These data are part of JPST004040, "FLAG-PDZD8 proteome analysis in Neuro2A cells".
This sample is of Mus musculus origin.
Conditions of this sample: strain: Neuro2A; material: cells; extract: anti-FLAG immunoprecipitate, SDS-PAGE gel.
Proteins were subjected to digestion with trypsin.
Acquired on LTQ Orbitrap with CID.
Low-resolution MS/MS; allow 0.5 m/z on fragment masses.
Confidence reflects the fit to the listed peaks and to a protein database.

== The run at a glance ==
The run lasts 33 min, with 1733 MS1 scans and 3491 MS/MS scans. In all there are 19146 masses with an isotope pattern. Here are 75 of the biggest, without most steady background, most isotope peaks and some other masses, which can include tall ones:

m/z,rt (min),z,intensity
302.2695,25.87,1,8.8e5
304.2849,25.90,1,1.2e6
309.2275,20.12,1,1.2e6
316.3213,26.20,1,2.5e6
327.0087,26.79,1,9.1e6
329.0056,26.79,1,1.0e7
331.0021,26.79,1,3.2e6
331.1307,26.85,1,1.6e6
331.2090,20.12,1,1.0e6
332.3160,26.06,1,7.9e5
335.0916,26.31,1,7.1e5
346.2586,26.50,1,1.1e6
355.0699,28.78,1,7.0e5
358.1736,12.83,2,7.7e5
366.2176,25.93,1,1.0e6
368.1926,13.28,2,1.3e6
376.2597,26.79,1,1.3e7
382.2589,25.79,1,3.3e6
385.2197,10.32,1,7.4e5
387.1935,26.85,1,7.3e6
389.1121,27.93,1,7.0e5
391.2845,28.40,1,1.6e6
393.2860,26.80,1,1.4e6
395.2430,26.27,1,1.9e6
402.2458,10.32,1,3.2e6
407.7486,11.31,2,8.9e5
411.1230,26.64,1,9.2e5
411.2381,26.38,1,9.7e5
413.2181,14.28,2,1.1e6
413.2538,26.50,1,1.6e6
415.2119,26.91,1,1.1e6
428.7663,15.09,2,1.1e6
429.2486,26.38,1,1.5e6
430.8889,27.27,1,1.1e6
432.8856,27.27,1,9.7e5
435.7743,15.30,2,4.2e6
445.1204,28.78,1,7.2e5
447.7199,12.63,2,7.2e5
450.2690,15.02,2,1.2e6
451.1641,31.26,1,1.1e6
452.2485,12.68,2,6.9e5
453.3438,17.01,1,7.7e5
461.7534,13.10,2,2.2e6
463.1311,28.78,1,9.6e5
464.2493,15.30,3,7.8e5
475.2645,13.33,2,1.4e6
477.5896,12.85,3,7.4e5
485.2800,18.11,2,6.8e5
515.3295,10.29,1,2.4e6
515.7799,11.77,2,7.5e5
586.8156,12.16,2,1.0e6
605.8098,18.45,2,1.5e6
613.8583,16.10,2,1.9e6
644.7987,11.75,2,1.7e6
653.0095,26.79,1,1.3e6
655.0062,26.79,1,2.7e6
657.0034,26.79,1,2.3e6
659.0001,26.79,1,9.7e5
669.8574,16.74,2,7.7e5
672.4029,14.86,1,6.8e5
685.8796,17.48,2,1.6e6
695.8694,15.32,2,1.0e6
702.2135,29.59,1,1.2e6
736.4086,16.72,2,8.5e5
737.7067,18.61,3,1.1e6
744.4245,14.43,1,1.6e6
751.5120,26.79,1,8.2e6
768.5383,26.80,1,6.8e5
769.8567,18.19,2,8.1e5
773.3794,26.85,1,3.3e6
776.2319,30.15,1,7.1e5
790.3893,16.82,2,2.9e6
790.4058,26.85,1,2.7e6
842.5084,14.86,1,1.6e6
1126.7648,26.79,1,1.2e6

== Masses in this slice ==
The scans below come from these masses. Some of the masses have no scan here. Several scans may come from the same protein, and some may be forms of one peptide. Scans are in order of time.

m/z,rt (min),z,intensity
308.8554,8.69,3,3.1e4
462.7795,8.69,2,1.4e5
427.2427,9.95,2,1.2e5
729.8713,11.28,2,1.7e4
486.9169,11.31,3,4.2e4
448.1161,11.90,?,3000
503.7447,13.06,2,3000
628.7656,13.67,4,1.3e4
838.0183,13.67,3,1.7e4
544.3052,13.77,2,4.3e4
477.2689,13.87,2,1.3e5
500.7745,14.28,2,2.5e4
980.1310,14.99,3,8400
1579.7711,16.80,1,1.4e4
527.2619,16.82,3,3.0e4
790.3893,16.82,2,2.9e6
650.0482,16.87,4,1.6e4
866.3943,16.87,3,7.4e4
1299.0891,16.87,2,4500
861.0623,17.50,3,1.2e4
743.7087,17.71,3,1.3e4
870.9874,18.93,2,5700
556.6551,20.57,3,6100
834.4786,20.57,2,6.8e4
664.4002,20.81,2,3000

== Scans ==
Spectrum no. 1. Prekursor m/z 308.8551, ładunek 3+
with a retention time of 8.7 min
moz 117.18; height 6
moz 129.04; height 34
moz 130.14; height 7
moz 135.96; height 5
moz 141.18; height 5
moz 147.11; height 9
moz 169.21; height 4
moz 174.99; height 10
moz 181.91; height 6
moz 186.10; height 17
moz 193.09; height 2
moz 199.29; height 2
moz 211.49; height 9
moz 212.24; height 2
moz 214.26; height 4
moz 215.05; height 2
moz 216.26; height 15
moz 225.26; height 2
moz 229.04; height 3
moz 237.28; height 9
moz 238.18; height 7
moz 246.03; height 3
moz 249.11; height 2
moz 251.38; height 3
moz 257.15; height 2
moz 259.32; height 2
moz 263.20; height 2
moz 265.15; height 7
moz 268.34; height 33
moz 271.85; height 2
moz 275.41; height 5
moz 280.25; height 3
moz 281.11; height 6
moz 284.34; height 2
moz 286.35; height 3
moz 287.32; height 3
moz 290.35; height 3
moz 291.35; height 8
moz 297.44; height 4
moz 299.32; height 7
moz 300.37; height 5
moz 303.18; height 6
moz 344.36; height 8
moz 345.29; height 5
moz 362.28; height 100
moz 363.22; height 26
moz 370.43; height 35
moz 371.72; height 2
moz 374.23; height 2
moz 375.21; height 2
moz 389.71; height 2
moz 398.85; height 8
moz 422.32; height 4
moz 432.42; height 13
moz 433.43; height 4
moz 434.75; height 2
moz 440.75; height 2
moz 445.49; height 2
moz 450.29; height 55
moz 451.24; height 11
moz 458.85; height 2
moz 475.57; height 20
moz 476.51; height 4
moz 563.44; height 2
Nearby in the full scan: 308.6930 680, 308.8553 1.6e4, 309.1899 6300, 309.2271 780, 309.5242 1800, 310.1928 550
Rank 1: GKTYISKK (very strong)
From: 6-phosphofructo-2-kinase/fructose-2, 6-biphosphatase 3 splice variant 4 (Pfkfb3, Q3U3S6)
Annotation:
129.04: y1-H2O
147.11: y1
186.10: b2
362.28: y3
363.22: y3 13C
370.43: y6^2
450.29: b4
451.24: b4 13C

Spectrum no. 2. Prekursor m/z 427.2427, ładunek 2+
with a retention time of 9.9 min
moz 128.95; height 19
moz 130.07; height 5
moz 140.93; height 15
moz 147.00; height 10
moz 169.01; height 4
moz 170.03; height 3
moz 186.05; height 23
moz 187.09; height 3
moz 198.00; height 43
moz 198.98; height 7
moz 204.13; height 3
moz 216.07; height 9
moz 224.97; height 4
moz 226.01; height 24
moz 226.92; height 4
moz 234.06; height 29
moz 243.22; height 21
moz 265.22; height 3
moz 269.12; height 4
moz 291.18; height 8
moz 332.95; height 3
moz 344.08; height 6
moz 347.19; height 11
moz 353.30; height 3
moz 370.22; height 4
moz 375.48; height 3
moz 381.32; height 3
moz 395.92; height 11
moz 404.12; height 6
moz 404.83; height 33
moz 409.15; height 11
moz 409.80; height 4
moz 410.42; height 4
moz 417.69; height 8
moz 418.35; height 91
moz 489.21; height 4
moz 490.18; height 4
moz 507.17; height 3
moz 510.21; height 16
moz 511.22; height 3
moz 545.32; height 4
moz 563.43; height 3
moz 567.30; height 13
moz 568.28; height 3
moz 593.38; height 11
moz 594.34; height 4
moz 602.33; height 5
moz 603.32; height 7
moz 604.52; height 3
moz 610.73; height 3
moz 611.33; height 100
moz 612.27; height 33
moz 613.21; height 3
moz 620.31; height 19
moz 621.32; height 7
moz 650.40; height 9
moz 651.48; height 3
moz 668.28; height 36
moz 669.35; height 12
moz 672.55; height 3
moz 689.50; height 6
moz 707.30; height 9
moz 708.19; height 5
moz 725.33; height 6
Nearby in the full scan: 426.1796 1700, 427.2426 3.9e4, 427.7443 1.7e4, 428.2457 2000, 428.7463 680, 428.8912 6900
Rank 1: (cam)-GKTYISK (strong)
From: 6-phosphofructo-2-kinase/fructose-2, 6-biphosphatase 3 splice variant 4 (Pfkfb3, Q3U3S6)
Annotation:
147.00: y1
216.07: y2-H2O
226.01: b2-NH3
234.06: y2
243.22: b2
344.08: b3
347.19: y3
418.35: prec-H2O^2
489.21: b4-H2O
490.18: b4-NH3
507.17: b4
510.21: y4
511.22: y4 13C
602.33: b5-H2O
603.32: b5-NH3
604.52: b5-NH3 13C
611.33: y5
612.27: y5 13C
620.31: b5
621.32: b5 13C
707.30: b6
708.19: b6 13C

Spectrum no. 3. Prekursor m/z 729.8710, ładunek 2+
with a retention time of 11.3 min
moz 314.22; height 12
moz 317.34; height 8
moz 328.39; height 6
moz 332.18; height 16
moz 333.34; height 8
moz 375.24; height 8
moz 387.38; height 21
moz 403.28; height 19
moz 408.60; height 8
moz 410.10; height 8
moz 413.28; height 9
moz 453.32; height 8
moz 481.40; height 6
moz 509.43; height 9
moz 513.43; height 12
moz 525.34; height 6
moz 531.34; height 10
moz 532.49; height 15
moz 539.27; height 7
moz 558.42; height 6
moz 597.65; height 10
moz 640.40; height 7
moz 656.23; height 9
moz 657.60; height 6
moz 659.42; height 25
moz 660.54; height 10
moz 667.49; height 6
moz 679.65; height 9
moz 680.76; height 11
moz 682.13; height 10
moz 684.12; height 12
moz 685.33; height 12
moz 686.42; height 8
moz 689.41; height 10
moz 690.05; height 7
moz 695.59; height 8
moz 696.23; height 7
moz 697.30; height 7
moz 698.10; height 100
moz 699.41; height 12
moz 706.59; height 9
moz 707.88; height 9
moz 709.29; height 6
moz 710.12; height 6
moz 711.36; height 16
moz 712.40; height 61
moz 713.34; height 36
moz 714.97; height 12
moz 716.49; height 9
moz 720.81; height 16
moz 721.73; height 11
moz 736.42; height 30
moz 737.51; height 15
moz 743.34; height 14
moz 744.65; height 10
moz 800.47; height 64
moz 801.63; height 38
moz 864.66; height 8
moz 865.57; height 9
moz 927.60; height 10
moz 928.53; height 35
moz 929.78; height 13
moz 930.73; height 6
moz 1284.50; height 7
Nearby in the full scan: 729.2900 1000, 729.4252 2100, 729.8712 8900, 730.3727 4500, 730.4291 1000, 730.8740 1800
Rank 1: SEDAKKGPNPLM(ox)R (very strong)
From: a variant or close relative of 6-phosphofructo-2-kinase/fructose-2, 6-biphosphatase 3 splice variant 4 (Pfkfb3, Q3U3S6)
Annotation:
314.22: b3-H2O
332.18: b3
375.24: a4
403.28: b4
531.34: b5
532.49: y4
659.42: b6
660.54: b6 13C
699.41: b7-NH3
716.49: b7
720.81: prec-H2O^2
743.34: y6
800.47: y7
801.63: y7 13C
927.60: b9
928.53: y8

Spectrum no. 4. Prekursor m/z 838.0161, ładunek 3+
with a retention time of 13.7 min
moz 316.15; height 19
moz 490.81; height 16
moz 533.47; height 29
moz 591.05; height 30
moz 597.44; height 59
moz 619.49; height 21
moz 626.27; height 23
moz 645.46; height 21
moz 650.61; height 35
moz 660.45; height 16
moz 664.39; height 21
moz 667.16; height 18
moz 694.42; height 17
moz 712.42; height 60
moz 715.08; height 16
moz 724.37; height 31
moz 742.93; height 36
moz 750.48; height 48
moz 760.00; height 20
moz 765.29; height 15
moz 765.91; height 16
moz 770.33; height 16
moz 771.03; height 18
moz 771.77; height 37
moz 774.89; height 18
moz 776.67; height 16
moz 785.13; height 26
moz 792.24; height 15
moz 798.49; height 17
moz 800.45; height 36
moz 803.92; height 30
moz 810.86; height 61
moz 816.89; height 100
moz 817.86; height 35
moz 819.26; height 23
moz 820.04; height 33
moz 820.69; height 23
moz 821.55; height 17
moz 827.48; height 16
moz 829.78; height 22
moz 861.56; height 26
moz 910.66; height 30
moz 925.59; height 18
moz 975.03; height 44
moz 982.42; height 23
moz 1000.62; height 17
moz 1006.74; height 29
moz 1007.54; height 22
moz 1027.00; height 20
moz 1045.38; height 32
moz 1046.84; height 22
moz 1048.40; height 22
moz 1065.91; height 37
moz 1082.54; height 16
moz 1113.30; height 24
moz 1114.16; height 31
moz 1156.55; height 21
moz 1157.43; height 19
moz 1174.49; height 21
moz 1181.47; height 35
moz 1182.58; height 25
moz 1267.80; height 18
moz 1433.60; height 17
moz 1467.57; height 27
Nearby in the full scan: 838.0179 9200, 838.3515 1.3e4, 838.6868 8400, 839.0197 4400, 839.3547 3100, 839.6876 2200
Rank 1: ISSPDYKDC(cam)NSAEAM(ox)DDFM(ox)KR (very strong)
From: 6-phosphofructo-2-kinase/fructose-2, 6-biphosphatase 3 splice variant 4 (Pfkfb3, Q3U3S6)
Annotation:
591.05: b10^2
597.44: y4
667.16: y11^2
694.42: y5-H2O
712.42: y5
771.77: y19^3
800.45: y20^3
803.92: y13^2
827.48: y6
861.56: y14^2
925.59: y15^2
1006.74: y16^2
1045.38: y8
1048.40: b9-H2O
1113.30: y18^2
1156.55: y19^2 or y9-H2O
1174.49: y9
1467.57: b13

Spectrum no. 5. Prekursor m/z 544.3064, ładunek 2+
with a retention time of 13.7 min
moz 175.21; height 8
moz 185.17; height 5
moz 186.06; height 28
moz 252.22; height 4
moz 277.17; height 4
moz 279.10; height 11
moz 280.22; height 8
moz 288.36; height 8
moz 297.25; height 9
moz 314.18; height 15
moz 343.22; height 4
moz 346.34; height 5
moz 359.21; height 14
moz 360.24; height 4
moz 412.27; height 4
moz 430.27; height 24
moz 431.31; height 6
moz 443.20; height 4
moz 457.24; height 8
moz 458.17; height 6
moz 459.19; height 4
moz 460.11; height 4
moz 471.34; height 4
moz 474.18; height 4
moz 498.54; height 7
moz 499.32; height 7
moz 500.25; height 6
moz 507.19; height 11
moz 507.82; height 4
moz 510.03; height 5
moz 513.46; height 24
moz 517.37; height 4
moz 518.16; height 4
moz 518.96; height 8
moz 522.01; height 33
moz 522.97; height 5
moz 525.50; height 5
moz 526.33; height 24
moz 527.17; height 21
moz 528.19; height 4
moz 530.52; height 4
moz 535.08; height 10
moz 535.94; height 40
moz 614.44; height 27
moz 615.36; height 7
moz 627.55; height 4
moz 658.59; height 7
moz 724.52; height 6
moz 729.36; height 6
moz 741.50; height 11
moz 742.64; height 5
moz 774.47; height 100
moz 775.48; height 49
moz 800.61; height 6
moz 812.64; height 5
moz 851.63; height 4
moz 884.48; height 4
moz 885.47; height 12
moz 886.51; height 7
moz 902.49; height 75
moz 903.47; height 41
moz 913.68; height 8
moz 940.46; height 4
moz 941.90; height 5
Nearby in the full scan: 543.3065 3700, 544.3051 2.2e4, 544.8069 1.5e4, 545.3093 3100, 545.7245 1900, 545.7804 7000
Rank 1: (cam)-KQC(cam)ALAALR (strong)
From: 6-phosphofructo-2-kinase/fructose-2, 6-biphosphatase 3 splice variant 4 (Pfkfb3, Q3U3S6)
Annotation:
175.21: y1
186.06: b1
297.25: b2-NH3
314.18: b2
359.21: y3
360.24: y3 13C
412.27: y4-H2O
430.27: y4
431.31: y4 13C
457.24: b3-NH3
474.18: b3
526.33: y5-NH3
535.08: prec-H2O^2
614.44: y6
615.36: y6 13C
729.36: b6
774.47: y7
775.48: y7 13C
884.48: y8-H2O
885.47: y8-NH3 or a8
902.49: y8
903.47: y8 13C

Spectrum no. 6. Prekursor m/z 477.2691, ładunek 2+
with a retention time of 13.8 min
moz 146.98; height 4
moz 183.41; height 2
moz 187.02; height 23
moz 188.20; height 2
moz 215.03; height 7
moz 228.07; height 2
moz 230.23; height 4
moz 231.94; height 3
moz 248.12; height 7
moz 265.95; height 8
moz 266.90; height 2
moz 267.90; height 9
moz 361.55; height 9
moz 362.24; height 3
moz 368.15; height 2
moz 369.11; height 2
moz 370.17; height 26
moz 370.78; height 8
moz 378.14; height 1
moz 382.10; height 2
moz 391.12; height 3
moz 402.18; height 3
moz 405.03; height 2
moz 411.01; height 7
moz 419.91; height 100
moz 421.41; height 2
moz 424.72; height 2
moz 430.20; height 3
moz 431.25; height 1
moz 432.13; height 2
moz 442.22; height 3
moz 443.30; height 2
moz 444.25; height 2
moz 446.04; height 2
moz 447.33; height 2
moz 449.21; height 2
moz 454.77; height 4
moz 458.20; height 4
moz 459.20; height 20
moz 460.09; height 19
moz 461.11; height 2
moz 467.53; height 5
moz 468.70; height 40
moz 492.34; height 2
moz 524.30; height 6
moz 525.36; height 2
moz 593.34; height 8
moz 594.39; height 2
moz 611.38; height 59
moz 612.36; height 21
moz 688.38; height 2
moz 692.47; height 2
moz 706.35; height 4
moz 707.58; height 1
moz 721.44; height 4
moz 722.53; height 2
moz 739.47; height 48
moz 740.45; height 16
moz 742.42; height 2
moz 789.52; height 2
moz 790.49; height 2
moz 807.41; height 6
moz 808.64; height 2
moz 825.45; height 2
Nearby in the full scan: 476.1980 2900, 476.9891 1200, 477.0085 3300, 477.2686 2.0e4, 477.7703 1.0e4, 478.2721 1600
Rank 1: DVKSYLTK (very strong)
From: 6-phosphofructo-2-kinase/fructose-2, 6-biphosphatase 3 splice variant 4 (Pfkfb3, Q3U3S6)
Annotation:
146.98: y1
187.02: a2
215.03: b2
230.23: y2-H2O
248.12: y2
370.17: y6^2
402.18: a4
419.91: y7^2
430.20: b4
468.70: prec-H2O^2
524.30: y4
525.36: y4 13C
611.38: y5
612.36: y5 13C
706.35: b6
721.44: y6-H2O
739.47: y6
740.45: y6 13C
807.41: b7

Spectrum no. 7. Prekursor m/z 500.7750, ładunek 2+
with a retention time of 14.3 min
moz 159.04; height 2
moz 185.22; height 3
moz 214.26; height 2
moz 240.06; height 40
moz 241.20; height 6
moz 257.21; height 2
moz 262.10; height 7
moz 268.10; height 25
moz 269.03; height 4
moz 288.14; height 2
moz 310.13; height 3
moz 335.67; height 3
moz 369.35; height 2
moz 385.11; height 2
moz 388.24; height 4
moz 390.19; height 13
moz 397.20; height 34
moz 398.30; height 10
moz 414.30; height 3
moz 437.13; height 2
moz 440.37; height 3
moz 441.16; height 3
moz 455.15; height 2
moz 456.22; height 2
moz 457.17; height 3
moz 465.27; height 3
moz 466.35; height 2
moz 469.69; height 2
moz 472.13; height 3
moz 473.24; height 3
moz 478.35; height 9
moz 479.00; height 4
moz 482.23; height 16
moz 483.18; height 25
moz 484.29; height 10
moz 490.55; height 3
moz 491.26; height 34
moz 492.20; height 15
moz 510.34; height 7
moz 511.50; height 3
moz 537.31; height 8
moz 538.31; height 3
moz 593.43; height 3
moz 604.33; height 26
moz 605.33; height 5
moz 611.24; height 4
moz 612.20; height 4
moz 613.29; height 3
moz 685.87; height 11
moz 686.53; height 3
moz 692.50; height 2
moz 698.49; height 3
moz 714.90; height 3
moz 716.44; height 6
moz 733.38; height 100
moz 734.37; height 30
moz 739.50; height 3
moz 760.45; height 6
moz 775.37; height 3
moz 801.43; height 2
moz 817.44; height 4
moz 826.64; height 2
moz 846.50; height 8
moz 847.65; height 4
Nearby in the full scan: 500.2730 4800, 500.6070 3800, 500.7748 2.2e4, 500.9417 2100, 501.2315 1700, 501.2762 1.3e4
Rank 1: (cam)-PLELTQSR (strong)
From: 6-phosphofructo-2-kinase/fructose-2, 6-biphosphatase 3 splice variant 4 (Pfkfb3, Q3U3S6)
Annotation:
240.06: a2
262.10: y2
268.10: b2
390.19: y3
397.20: b3
398.30: b3 13C
473.24: y4-H2O
482.23: a4
491.26: y4
510.34: b4
511.50: b4 13C
604.33: y5
605.33: y5 13C
611.24: b5
716.44: y6-NH3
733.38: y6
734.37: y6 13C
739.50: b6
846.50: y7
847.65: y7 13C

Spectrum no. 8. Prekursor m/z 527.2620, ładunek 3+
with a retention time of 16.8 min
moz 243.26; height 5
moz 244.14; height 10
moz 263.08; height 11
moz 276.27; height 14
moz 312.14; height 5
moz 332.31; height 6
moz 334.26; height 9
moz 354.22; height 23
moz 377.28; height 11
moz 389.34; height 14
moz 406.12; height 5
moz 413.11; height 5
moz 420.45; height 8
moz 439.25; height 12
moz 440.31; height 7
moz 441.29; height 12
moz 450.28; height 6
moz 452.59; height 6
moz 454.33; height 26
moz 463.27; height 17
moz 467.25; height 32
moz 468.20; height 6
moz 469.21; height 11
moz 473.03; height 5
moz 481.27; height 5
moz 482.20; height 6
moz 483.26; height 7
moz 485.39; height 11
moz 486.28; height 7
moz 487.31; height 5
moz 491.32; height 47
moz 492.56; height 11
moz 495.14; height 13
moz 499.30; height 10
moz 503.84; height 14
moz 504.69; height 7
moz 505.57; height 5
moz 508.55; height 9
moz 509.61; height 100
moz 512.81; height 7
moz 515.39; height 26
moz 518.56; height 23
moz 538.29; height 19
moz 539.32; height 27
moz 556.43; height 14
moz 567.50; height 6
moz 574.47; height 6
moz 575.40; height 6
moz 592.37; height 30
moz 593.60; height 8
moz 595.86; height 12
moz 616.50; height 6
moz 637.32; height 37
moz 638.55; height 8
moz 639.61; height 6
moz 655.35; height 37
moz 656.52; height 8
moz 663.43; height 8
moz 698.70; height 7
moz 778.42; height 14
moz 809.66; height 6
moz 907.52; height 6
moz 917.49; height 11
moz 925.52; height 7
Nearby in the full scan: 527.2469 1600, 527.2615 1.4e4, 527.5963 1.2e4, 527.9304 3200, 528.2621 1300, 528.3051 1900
Rank 1: EGGQIAVFDATNTTR (very strong)
From: 6-phosphofructo-2-kinase/fructose-2, 6-biphosphatase 3 splice variant 4 (Pfkfb3, Q3U3S6)
Annotation:
244.14: b3
276.27: y2
332.31: y6^2
354.22: b4-H2O
377.28: y3
450.28: b9-H2O^2
454.33: y8-H2O^2
463.27: y8^2
467.25: b5-H2O
485.39: b5
491.32: y4
495.14: b10^2
503.84: y9-H2O^2
512.81: y9^2
538.29: b6-H2O
539.32: b6-NH3 or y10-H2O^2
556.43: b6
592.37: y5
595.86: y11-H2O^2
655.35: b7
656.52: b7 13C
663.43: y6
778.42: y7
907.52: y8-H2O
917.49: b9
925.52: y8

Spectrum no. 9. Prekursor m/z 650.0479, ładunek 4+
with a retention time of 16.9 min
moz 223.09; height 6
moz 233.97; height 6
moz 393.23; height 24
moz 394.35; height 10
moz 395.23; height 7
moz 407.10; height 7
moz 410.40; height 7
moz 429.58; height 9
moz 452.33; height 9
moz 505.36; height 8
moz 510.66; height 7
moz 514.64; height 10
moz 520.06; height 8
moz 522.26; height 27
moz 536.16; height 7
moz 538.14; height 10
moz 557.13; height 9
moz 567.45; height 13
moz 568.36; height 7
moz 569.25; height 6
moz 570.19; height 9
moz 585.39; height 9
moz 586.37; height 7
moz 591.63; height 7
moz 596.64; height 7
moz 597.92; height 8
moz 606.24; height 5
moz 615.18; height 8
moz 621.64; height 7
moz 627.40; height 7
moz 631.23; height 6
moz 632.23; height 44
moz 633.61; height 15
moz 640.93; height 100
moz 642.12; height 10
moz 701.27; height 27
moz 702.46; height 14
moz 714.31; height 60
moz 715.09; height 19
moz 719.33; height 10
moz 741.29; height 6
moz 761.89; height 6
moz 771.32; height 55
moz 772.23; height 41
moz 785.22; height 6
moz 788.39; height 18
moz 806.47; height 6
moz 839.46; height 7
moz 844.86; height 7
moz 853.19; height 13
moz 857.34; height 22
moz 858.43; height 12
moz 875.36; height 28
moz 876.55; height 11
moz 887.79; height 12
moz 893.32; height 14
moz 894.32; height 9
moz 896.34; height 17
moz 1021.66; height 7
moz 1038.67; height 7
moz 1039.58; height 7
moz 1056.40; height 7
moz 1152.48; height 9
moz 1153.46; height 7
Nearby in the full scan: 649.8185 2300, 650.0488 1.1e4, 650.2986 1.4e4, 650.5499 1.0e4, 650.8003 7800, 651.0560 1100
Rank 1: EAVKQYSSYNFFRPDNEEAM(ox)R (very strong)
From: 6-phosphofructo-2-kinase/fructose-2, 6-biphosphatase 3 splice variant 4 (Pfkfb3, Q3U3S6)
Annotation:
393.23: y3
514.64: y12^3
522.26: y4
567.45: y9^2 or b14-H2O^3
632.23: y10-H2O^2 or y10-NH3^2
640.93: y10^2
701.27: b6-H2O
702.46: b6-H2O 13C
714.31: y11^2
719.33: b6
771.32: y12^2
788.39: b7-H2O
806.47: b7
853.19: y13^2
875.36: b8-H2O
876.55: b8-H2O 13C
893.32: b8
894.32: b8 13C
896.34: y14^2
1021.66: y16^2
1056.40: b9
1152.48: b10-H2O
1153.46: b10-H2O 13C

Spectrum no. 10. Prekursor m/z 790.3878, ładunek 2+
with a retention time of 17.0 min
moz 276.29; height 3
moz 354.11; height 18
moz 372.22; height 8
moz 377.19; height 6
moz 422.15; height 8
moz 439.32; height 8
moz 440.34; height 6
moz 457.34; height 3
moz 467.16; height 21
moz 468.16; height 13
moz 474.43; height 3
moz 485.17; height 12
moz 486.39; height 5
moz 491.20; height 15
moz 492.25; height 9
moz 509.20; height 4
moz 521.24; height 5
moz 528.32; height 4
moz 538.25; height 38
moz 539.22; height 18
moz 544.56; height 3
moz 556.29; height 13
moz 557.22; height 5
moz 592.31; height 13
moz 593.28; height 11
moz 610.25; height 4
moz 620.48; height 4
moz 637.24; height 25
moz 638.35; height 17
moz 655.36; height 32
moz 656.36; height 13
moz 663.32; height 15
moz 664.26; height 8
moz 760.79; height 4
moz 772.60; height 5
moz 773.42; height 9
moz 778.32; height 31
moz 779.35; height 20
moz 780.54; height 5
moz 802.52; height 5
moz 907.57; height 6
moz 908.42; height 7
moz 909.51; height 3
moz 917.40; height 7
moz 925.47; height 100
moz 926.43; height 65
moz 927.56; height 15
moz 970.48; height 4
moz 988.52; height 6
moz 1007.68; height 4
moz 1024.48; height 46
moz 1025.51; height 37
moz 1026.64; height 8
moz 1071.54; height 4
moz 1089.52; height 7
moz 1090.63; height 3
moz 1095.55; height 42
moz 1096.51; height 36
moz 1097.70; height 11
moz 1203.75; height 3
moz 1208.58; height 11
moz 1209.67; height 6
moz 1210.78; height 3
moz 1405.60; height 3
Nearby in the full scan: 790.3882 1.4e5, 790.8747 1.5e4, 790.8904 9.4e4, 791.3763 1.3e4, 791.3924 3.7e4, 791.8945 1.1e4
Same neutral mass as scan 8, at another charge and at about the same time. The peaks in common include scan 8's b9, y2, y3, y4, y5, y6, y7 and y8.
Rank 1: EGGQIAVFDATNTTR (very strong)
From: 6-phosphofructo-2-kinase/fructose-2, 6-biphosphatase 3 splice variant 4 (Pfkfb3, Q3U3S6)
Annotation:
276.29: y2
354.11: b4-H2O
372.22: b4
377.19: y3
457.34: a5
467.16: b5-H2O
485.17: b5
491.20: y4
528.32: a6
538.25: b6-H2O
556.29: b6
557.22: b6 13C
592.31: y5
637.24: b7-H2O
655.36: b7
656.36: b7 13C
663.32: y6
664.26: y6 13C
778.32: y7
779.35: y7 13C
802.52: b8
907.57: y8-H2O
908.42: y8-NH3
909.51: y8-NH3 13C
917.40: b9
925.47: y8
926.43: y8 13C
970.48: b10-H2O
988.52: b10
1024.48: y9
1025.51: y9 13C
1071.54: b11-H2O
1089.52: b11
1090.63: b11 13C
1095.55: y10
1096.51: y10 13C
1208.58: y11
1209.67: y11 13C
1405.60: b14

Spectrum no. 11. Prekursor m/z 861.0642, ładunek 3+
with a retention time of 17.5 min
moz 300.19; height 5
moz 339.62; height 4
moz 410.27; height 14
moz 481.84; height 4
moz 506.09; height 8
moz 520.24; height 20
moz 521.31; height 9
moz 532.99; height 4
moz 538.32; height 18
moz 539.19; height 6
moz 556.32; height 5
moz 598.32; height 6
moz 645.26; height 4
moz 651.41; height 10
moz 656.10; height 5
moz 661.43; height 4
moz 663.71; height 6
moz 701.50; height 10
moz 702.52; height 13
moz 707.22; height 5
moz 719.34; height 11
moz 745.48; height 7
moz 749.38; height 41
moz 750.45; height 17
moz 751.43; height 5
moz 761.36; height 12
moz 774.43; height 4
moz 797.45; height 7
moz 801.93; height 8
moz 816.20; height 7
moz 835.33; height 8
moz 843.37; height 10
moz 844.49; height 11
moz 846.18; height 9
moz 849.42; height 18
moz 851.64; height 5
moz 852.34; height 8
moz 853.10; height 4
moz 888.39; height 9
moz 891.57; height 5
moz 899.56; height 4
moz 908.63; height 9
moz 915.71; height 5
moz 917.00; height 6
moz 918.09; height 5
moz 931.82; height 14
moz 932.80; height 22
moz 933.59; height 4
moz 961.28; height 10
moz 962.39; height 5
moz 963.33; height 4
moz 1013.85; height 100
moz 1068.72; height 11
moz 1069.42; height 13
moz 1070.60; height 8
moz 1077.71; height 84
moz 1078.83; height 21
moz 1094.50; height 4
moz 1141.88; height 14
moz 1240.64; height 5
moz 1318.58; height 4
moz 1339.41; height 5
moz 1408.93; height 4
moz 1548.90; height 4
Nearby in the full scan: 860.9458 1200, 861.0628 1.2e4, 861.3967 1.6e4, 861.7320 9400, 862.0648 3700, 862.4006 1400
Compared with scan 9, this peptide measures about 15.99 Da lighter. The peaks in common include that scan's b6. Moved by the same mass, divided by the ion's charge: that scan's y4 to 506.09, y14^2 to 888.39, y16^2 to 1013.85.
Rank 1: EAVKQYSSYNFFRPDNEEAMR (strong)
From: 6-phosphofructo-2-kinase/fructose-2, 6-biphosphatase 3 splice variant 4 (Pfkfb3, Q3U3S6)
Annotation:
300.19: b3
410.27: b4-H2O
506.09: y4
538.32: b5-H2O
556.32: b5
719.34: b6
749.38: y6
750.45: y6 13C
761.36: y18^3
801.93: b13-H2O^2
846.18: y7-H2O
888.39: y14^2
917.00: b15^2
931.82: y15^2
961.28: y8
962.39: y8 13C
1013.85: y16^2
1068.72: y17-H2O^2
1077.71: y17^2
1141.88: y18^2

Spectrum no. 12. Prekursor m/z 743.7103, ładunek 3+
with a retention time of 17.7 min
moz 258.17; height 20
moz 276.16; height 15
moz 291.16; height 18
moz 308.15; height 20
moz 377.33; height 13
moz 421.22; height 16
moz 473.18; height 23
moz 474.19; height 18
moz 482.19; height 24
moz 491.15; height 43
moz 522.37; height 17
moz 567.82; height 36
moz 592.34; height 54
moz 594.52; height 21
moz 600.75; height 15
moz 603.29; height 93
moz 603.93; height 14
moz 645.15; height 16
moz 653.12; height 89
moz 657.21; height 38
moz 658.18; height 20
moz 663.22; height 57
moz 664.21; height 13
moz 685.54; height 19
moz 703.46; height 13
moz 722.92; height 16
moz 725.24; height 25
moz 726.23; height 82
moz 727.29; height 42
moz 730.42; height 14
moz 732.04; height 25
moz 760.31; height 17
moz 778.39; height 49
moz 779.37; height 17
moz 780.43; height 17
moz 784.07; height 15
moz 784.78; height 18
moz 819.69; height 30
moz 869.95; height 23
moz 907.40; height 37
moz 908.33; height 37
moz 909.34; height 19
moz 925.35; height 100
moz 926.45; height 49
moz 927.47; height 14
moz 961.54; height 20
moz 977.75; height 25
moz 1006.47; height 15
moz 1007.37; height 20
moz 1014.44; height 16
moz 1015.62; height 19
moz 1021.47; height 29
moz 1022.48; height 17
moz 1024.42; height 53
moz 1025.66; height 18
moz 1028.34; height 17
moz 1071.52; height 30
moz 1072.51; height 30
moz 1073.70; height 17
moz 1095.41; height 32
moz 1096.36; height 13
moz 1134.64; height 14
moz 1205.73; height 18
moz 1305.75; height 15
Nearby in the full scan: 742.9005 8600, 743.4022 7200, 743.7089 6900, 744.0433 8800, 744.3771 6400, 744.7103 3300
Compared with scan 8, the neutral mass is about 649.34 Da heavier. Shared peaks include scan 8's y2, y4, y5, y6, y7 and y8. Shifted by that mass, divided by the ion's charge: that scan's b5 to 1134.64 (b10 here), b10^2 to 819.69 (b15^2 here).
Rank 1: (cam)-SYLTKEGGQIAVFDATNTTR (moderate)
From: 6-phosphofructo-2-kinase/fructose-2, 6-biphosphatase 3 splice variant 4 (Pfkfb3, Q3U3S6), if the peptide is right
Annotation:
276.16: y2
308.15: b2
421.22: b3
473.18: y4-H2O
491.15: y4
567.82: b10^2
592.34: y5
603.29: b11^2
653.12: b12^2
663.22: y6
664.21: y6 13C
726.23: b13^2 or y14^2
760.31: y7-H2O
778.39: y7
784.07: b14^2
819.69: b15^2
869.95: b16^2
907.40: y8-H2O
925.35: y8
926.45: y8 13C
961.54: y18^2
977.75: b18^2
1006.47: y9-H2O
1007.37: y9-NH3
1021.47: b9
1022.48: b9 13C
1024.42: y9
1095.41: y10
1096.36: y10 13C
1134.64: b10

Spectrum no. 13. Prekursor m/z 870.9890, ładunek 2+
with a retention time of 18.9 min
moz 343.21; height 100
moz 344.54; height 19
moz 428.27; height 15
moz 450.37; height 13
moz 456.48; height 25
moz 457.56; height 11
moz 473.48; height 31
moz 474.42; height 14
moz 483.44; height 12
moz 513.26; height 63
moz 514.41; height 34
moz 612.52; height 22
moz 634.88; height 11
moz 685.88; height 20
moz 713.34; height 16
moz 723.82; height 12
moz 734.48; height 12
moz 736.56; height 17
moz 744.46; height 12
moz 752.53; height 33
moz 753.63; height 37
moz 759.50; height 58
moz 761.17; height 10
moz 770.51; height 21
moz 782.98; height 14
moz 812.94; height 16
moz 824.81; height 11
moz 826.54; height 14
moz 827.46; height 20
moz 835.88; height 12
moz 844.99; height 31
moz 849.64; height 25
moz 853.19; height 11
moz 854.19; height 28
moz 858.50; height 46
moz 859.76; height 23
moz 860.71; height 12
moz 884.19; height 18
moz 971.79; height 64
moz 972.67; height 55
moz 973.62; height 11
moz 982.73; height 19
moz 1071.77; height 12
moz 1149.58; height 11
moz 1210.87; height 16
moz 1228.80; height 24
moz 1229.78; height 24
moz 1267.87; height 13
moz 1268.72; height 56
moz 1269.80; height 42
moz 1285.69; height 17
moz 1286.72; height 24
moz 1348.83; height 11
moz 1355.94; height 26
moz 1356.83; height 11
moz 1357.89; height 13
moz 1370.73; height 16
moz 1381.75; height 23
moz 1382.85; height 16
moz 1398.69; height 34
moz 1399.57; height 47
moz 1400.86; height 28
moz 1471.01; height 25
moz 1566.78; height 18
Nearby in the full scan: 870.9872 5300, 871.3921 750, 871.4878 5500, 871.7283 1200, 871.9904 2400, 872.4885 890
Rank 1: (cam)-LTNSPTVIVM(ox)VGLPAR (moderate)
From: 6-phosphofructo-2-kinase/fructose-2, 6-biphosphatase 3 splice variant 4 (Pfkfb3, Q3U3S6), if the peptide is right
Annotation:
343.21: y3
456.48: y4
457.56: y4 13C
473.48: b4
474.42: b4 13C
513.26: y5
612.52: y6
634.88: y12^2
752.53: b7-H2O
759.50: y7
770.51: b7
858.50: y8
971.79: y9
982.73: b9
1210.87: b11-H2O
1228.80: b11
1267.87: b12-H2O
1268.72: y12
1269.80: y12 13C
1285.69: b12
1355.94: y13
1356.83: y13 13C
1381.75: b13-NH3
1382.85: b13-NH3 13C
1398.69: b13
1566.78: b15

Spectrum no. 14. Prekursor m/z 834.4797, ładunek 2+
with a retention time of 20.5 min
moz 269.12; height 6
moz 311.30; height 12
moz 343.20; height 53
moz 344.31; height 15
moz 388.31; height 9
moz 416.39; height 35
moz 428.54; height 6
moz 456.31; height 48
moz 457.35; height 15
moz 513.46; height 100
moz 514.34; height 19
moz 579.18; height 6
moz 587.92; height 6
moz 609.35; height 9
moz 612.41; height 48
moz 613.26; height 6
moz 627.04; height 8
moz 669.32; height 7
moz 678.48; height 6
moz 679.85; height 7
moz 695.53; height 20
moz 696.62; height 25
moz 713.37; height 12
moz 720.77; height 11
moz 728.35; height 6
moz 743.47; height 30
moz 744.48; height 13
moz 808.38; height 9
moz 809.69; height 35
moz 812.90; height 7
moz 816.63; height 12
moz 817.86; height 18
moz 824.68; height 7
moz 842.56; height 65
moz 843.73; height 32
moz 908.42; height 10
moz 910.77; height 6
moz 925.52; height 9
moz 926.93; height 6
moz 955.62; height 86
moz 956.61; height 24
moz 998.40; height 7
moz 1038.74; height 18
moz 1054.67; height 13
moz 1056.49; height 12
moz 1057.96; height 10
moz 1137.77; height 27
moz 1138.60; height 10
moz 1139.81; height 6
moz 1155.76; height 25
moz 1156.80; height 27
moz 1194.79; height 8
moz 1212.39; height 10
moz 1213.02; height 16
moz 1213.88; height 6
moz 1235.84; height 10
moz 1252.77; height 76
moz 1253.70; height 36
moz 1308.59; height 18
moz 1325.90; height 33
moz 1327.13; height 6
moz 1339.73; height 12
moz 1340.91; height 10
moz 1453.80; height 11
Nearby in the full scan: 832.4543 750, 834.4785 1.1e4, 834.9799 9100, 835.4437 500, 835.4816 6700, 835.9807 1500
Rank 1: LTNSPTVIVMVGLPAR (very strong)
From: 6-phosphofructo-2-kinase/fructose-2, 6-biphosphatase 3 splice variant 4 (Pfkfb3, Q3U3S6)
Annotation:
311.30: b3-H2O
343.20: y3
388.31: a4
416.39: b4
456.31: y4
457.35: y4 13C
513.46: y5 or b5
612.41: y6
613.26: y6 13C
627.04: y12^2
695.53: b7-H2O
696.62: b7-NH3
713.37: b7
743.47: y7
744.48: y7 13C
808.38: b8-H2O
824.68: y8-H2O
842.56: y8
843.73: y8 13C
925.52: b9
955.62: y9
956.61: y9 13C
1038.74: b10-H2O
1054.67: y10
1056.49: b10
1137.77: b11-H2O or y11-H2O
1155.76: y11 or b11
1194.79: b12-H2O
1235.84: y12-NH3
1252.77: y12
1253.70: y12 13C
1325.90: b13
1339.73: y13
1340.91: y13 13C
1453.80: y14

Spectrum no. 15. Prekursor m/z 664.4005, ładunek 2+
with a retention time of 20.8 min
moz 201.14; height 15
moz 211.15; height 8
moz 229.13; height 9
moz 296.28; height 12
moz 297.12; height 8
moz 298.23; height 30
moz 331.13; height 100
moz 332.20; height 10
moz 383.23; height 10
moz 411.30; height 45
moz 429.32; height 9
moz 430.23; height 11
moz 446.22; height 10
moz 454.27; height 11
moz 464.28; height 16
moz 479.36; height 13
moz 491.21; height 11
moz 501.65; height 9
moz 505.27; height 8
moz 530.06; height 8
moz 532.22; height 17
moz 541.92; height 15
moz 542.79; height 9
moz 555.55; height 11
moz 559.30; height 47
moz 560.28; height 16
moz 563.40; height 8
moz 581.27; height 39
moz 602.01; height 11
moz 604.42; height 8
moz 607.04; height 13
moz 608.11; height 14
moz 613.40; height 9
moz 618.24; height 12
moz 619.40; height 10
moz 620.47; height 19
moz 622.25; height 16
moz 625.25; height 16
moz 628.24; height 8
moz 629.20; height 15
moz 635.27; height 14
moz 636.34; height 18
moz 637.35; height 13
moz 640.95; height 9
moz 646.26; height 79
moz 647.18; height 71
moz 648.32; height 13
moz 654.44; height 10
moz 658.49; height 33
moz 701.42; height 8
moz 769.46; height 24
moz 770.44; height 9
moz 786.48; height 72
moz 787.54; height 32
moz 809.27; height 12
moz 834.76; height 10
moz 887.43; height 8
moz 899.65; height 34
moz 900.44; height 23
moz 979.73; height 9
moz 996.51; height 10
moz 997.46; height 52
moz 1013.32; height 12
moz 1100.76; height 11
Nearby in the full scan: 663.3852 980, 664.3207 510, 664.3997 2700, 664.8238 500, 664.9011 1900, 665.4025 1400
Rank 1: DLSLIKVIDVGR (very strong)
From: 6-phosphofructo-2-kinase/fructose-2, 6-biphosphatase 3 splice variant 4 (Pfkfb3, Q3U3S6)
Annotation:
201.14: a2
211.15: b2-H2O
229.13: b2
298.23: b3-H2O
331.13: y3
411.30: b4-H2O
429.32: b4
446.22: y4
559.30: y5
560.28: y5 13C
607.04: y11^2
658.49: y6
769.46: b7
770.44: b7 13C
786.48: y7
787.54: y7 13C
899.65: y8
997.46: b9

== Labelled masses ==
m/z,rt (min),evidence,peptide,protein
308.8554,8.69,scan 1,GKTYISKK,Pfkfb3
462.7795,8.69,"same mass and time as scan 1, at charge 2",GKTYISKK,Pfkfb3
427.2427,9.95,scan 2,(cam)-GKTYISK,Pfkfb3
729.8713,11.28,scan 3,SEDAKKGPNPLM(ox)R,a variant or close relative of Pfkfb3
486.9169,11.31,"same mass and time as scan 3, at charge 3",SEDAKKGPNPLM(ox)R,a variant or close relative of Pfkfb3
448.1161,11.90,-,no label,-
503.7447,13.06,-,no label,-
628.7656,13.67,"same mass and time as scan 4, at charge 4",ISSPDYKDC(cam)NSAEAM(ox)DDFM(ox)KR,Pfkfb3
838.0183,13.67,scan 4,ISSPDYKDC(cam)NSAEAM(ox)DDFM(ox)KR,Pfkfb3
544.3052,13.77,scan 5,(cam)-KQC(cam)ALAALR,Pfkfb3
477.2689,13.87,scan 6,DVKSYLTK,Pfkfb3
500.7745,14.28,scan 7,(cam)-PLELTQSR,Pfkfb3
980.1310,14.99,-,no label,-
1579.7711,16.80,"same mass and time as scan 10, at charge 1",EGGQIAVFDATNTTR,Pfkfb3
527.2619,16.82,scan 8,EGGQIAVFDATNTTR,Pfkfb3
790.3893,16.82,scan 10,EGGQIAVFDATNTTR,Pfkfb3
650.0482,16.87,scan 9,EAVKQYSSYNFFRPDNEEAM(ox)R,Pfkfb3
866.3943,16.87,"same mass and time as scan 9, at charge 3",EAVKQYSSYNFFRPDNEEAM(ox)R,Pfkfb3
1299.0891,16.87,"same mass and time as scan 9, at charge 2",EAVKQYSSYNFFRPDNEEAM(ox)R,Pfkfb3
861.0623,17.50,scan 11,EAVKQYSSYNFFRPDNEEAMR,Pfkfb3
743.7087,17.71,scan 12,(cam)-SYLTKEGGQIAVFDATNTTR (uncertain),"Pfkfb3, if the peptide is right"
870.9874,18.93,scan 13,(cam)-LTNSPTVIVM(ox)VGLPAR (uncertain),"Pfkfb3, if the peptide is right"
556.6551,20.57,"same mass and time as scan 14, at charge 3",LTNSPTVIVMVGLPAR,Pfkfb3
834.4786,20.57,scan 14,LTNSPTVIVMVGLPAR,Pfkfb3
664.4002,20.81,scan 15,DLSLIKVIDVGR,Pfkfb3

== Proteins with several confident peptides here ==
- Scans 1, 2, 3, 4, 5, 6, 7, 8, 9, 10, 11, 14 and 15: 11 peptides of 6-phosphofructo-2-kinase/fructose-2, 6-biphosphatase 3 splice variant 4 (Pfkfb3, Q3U3S6) or of its close relatives. Scans 12 and 13 may belong here too.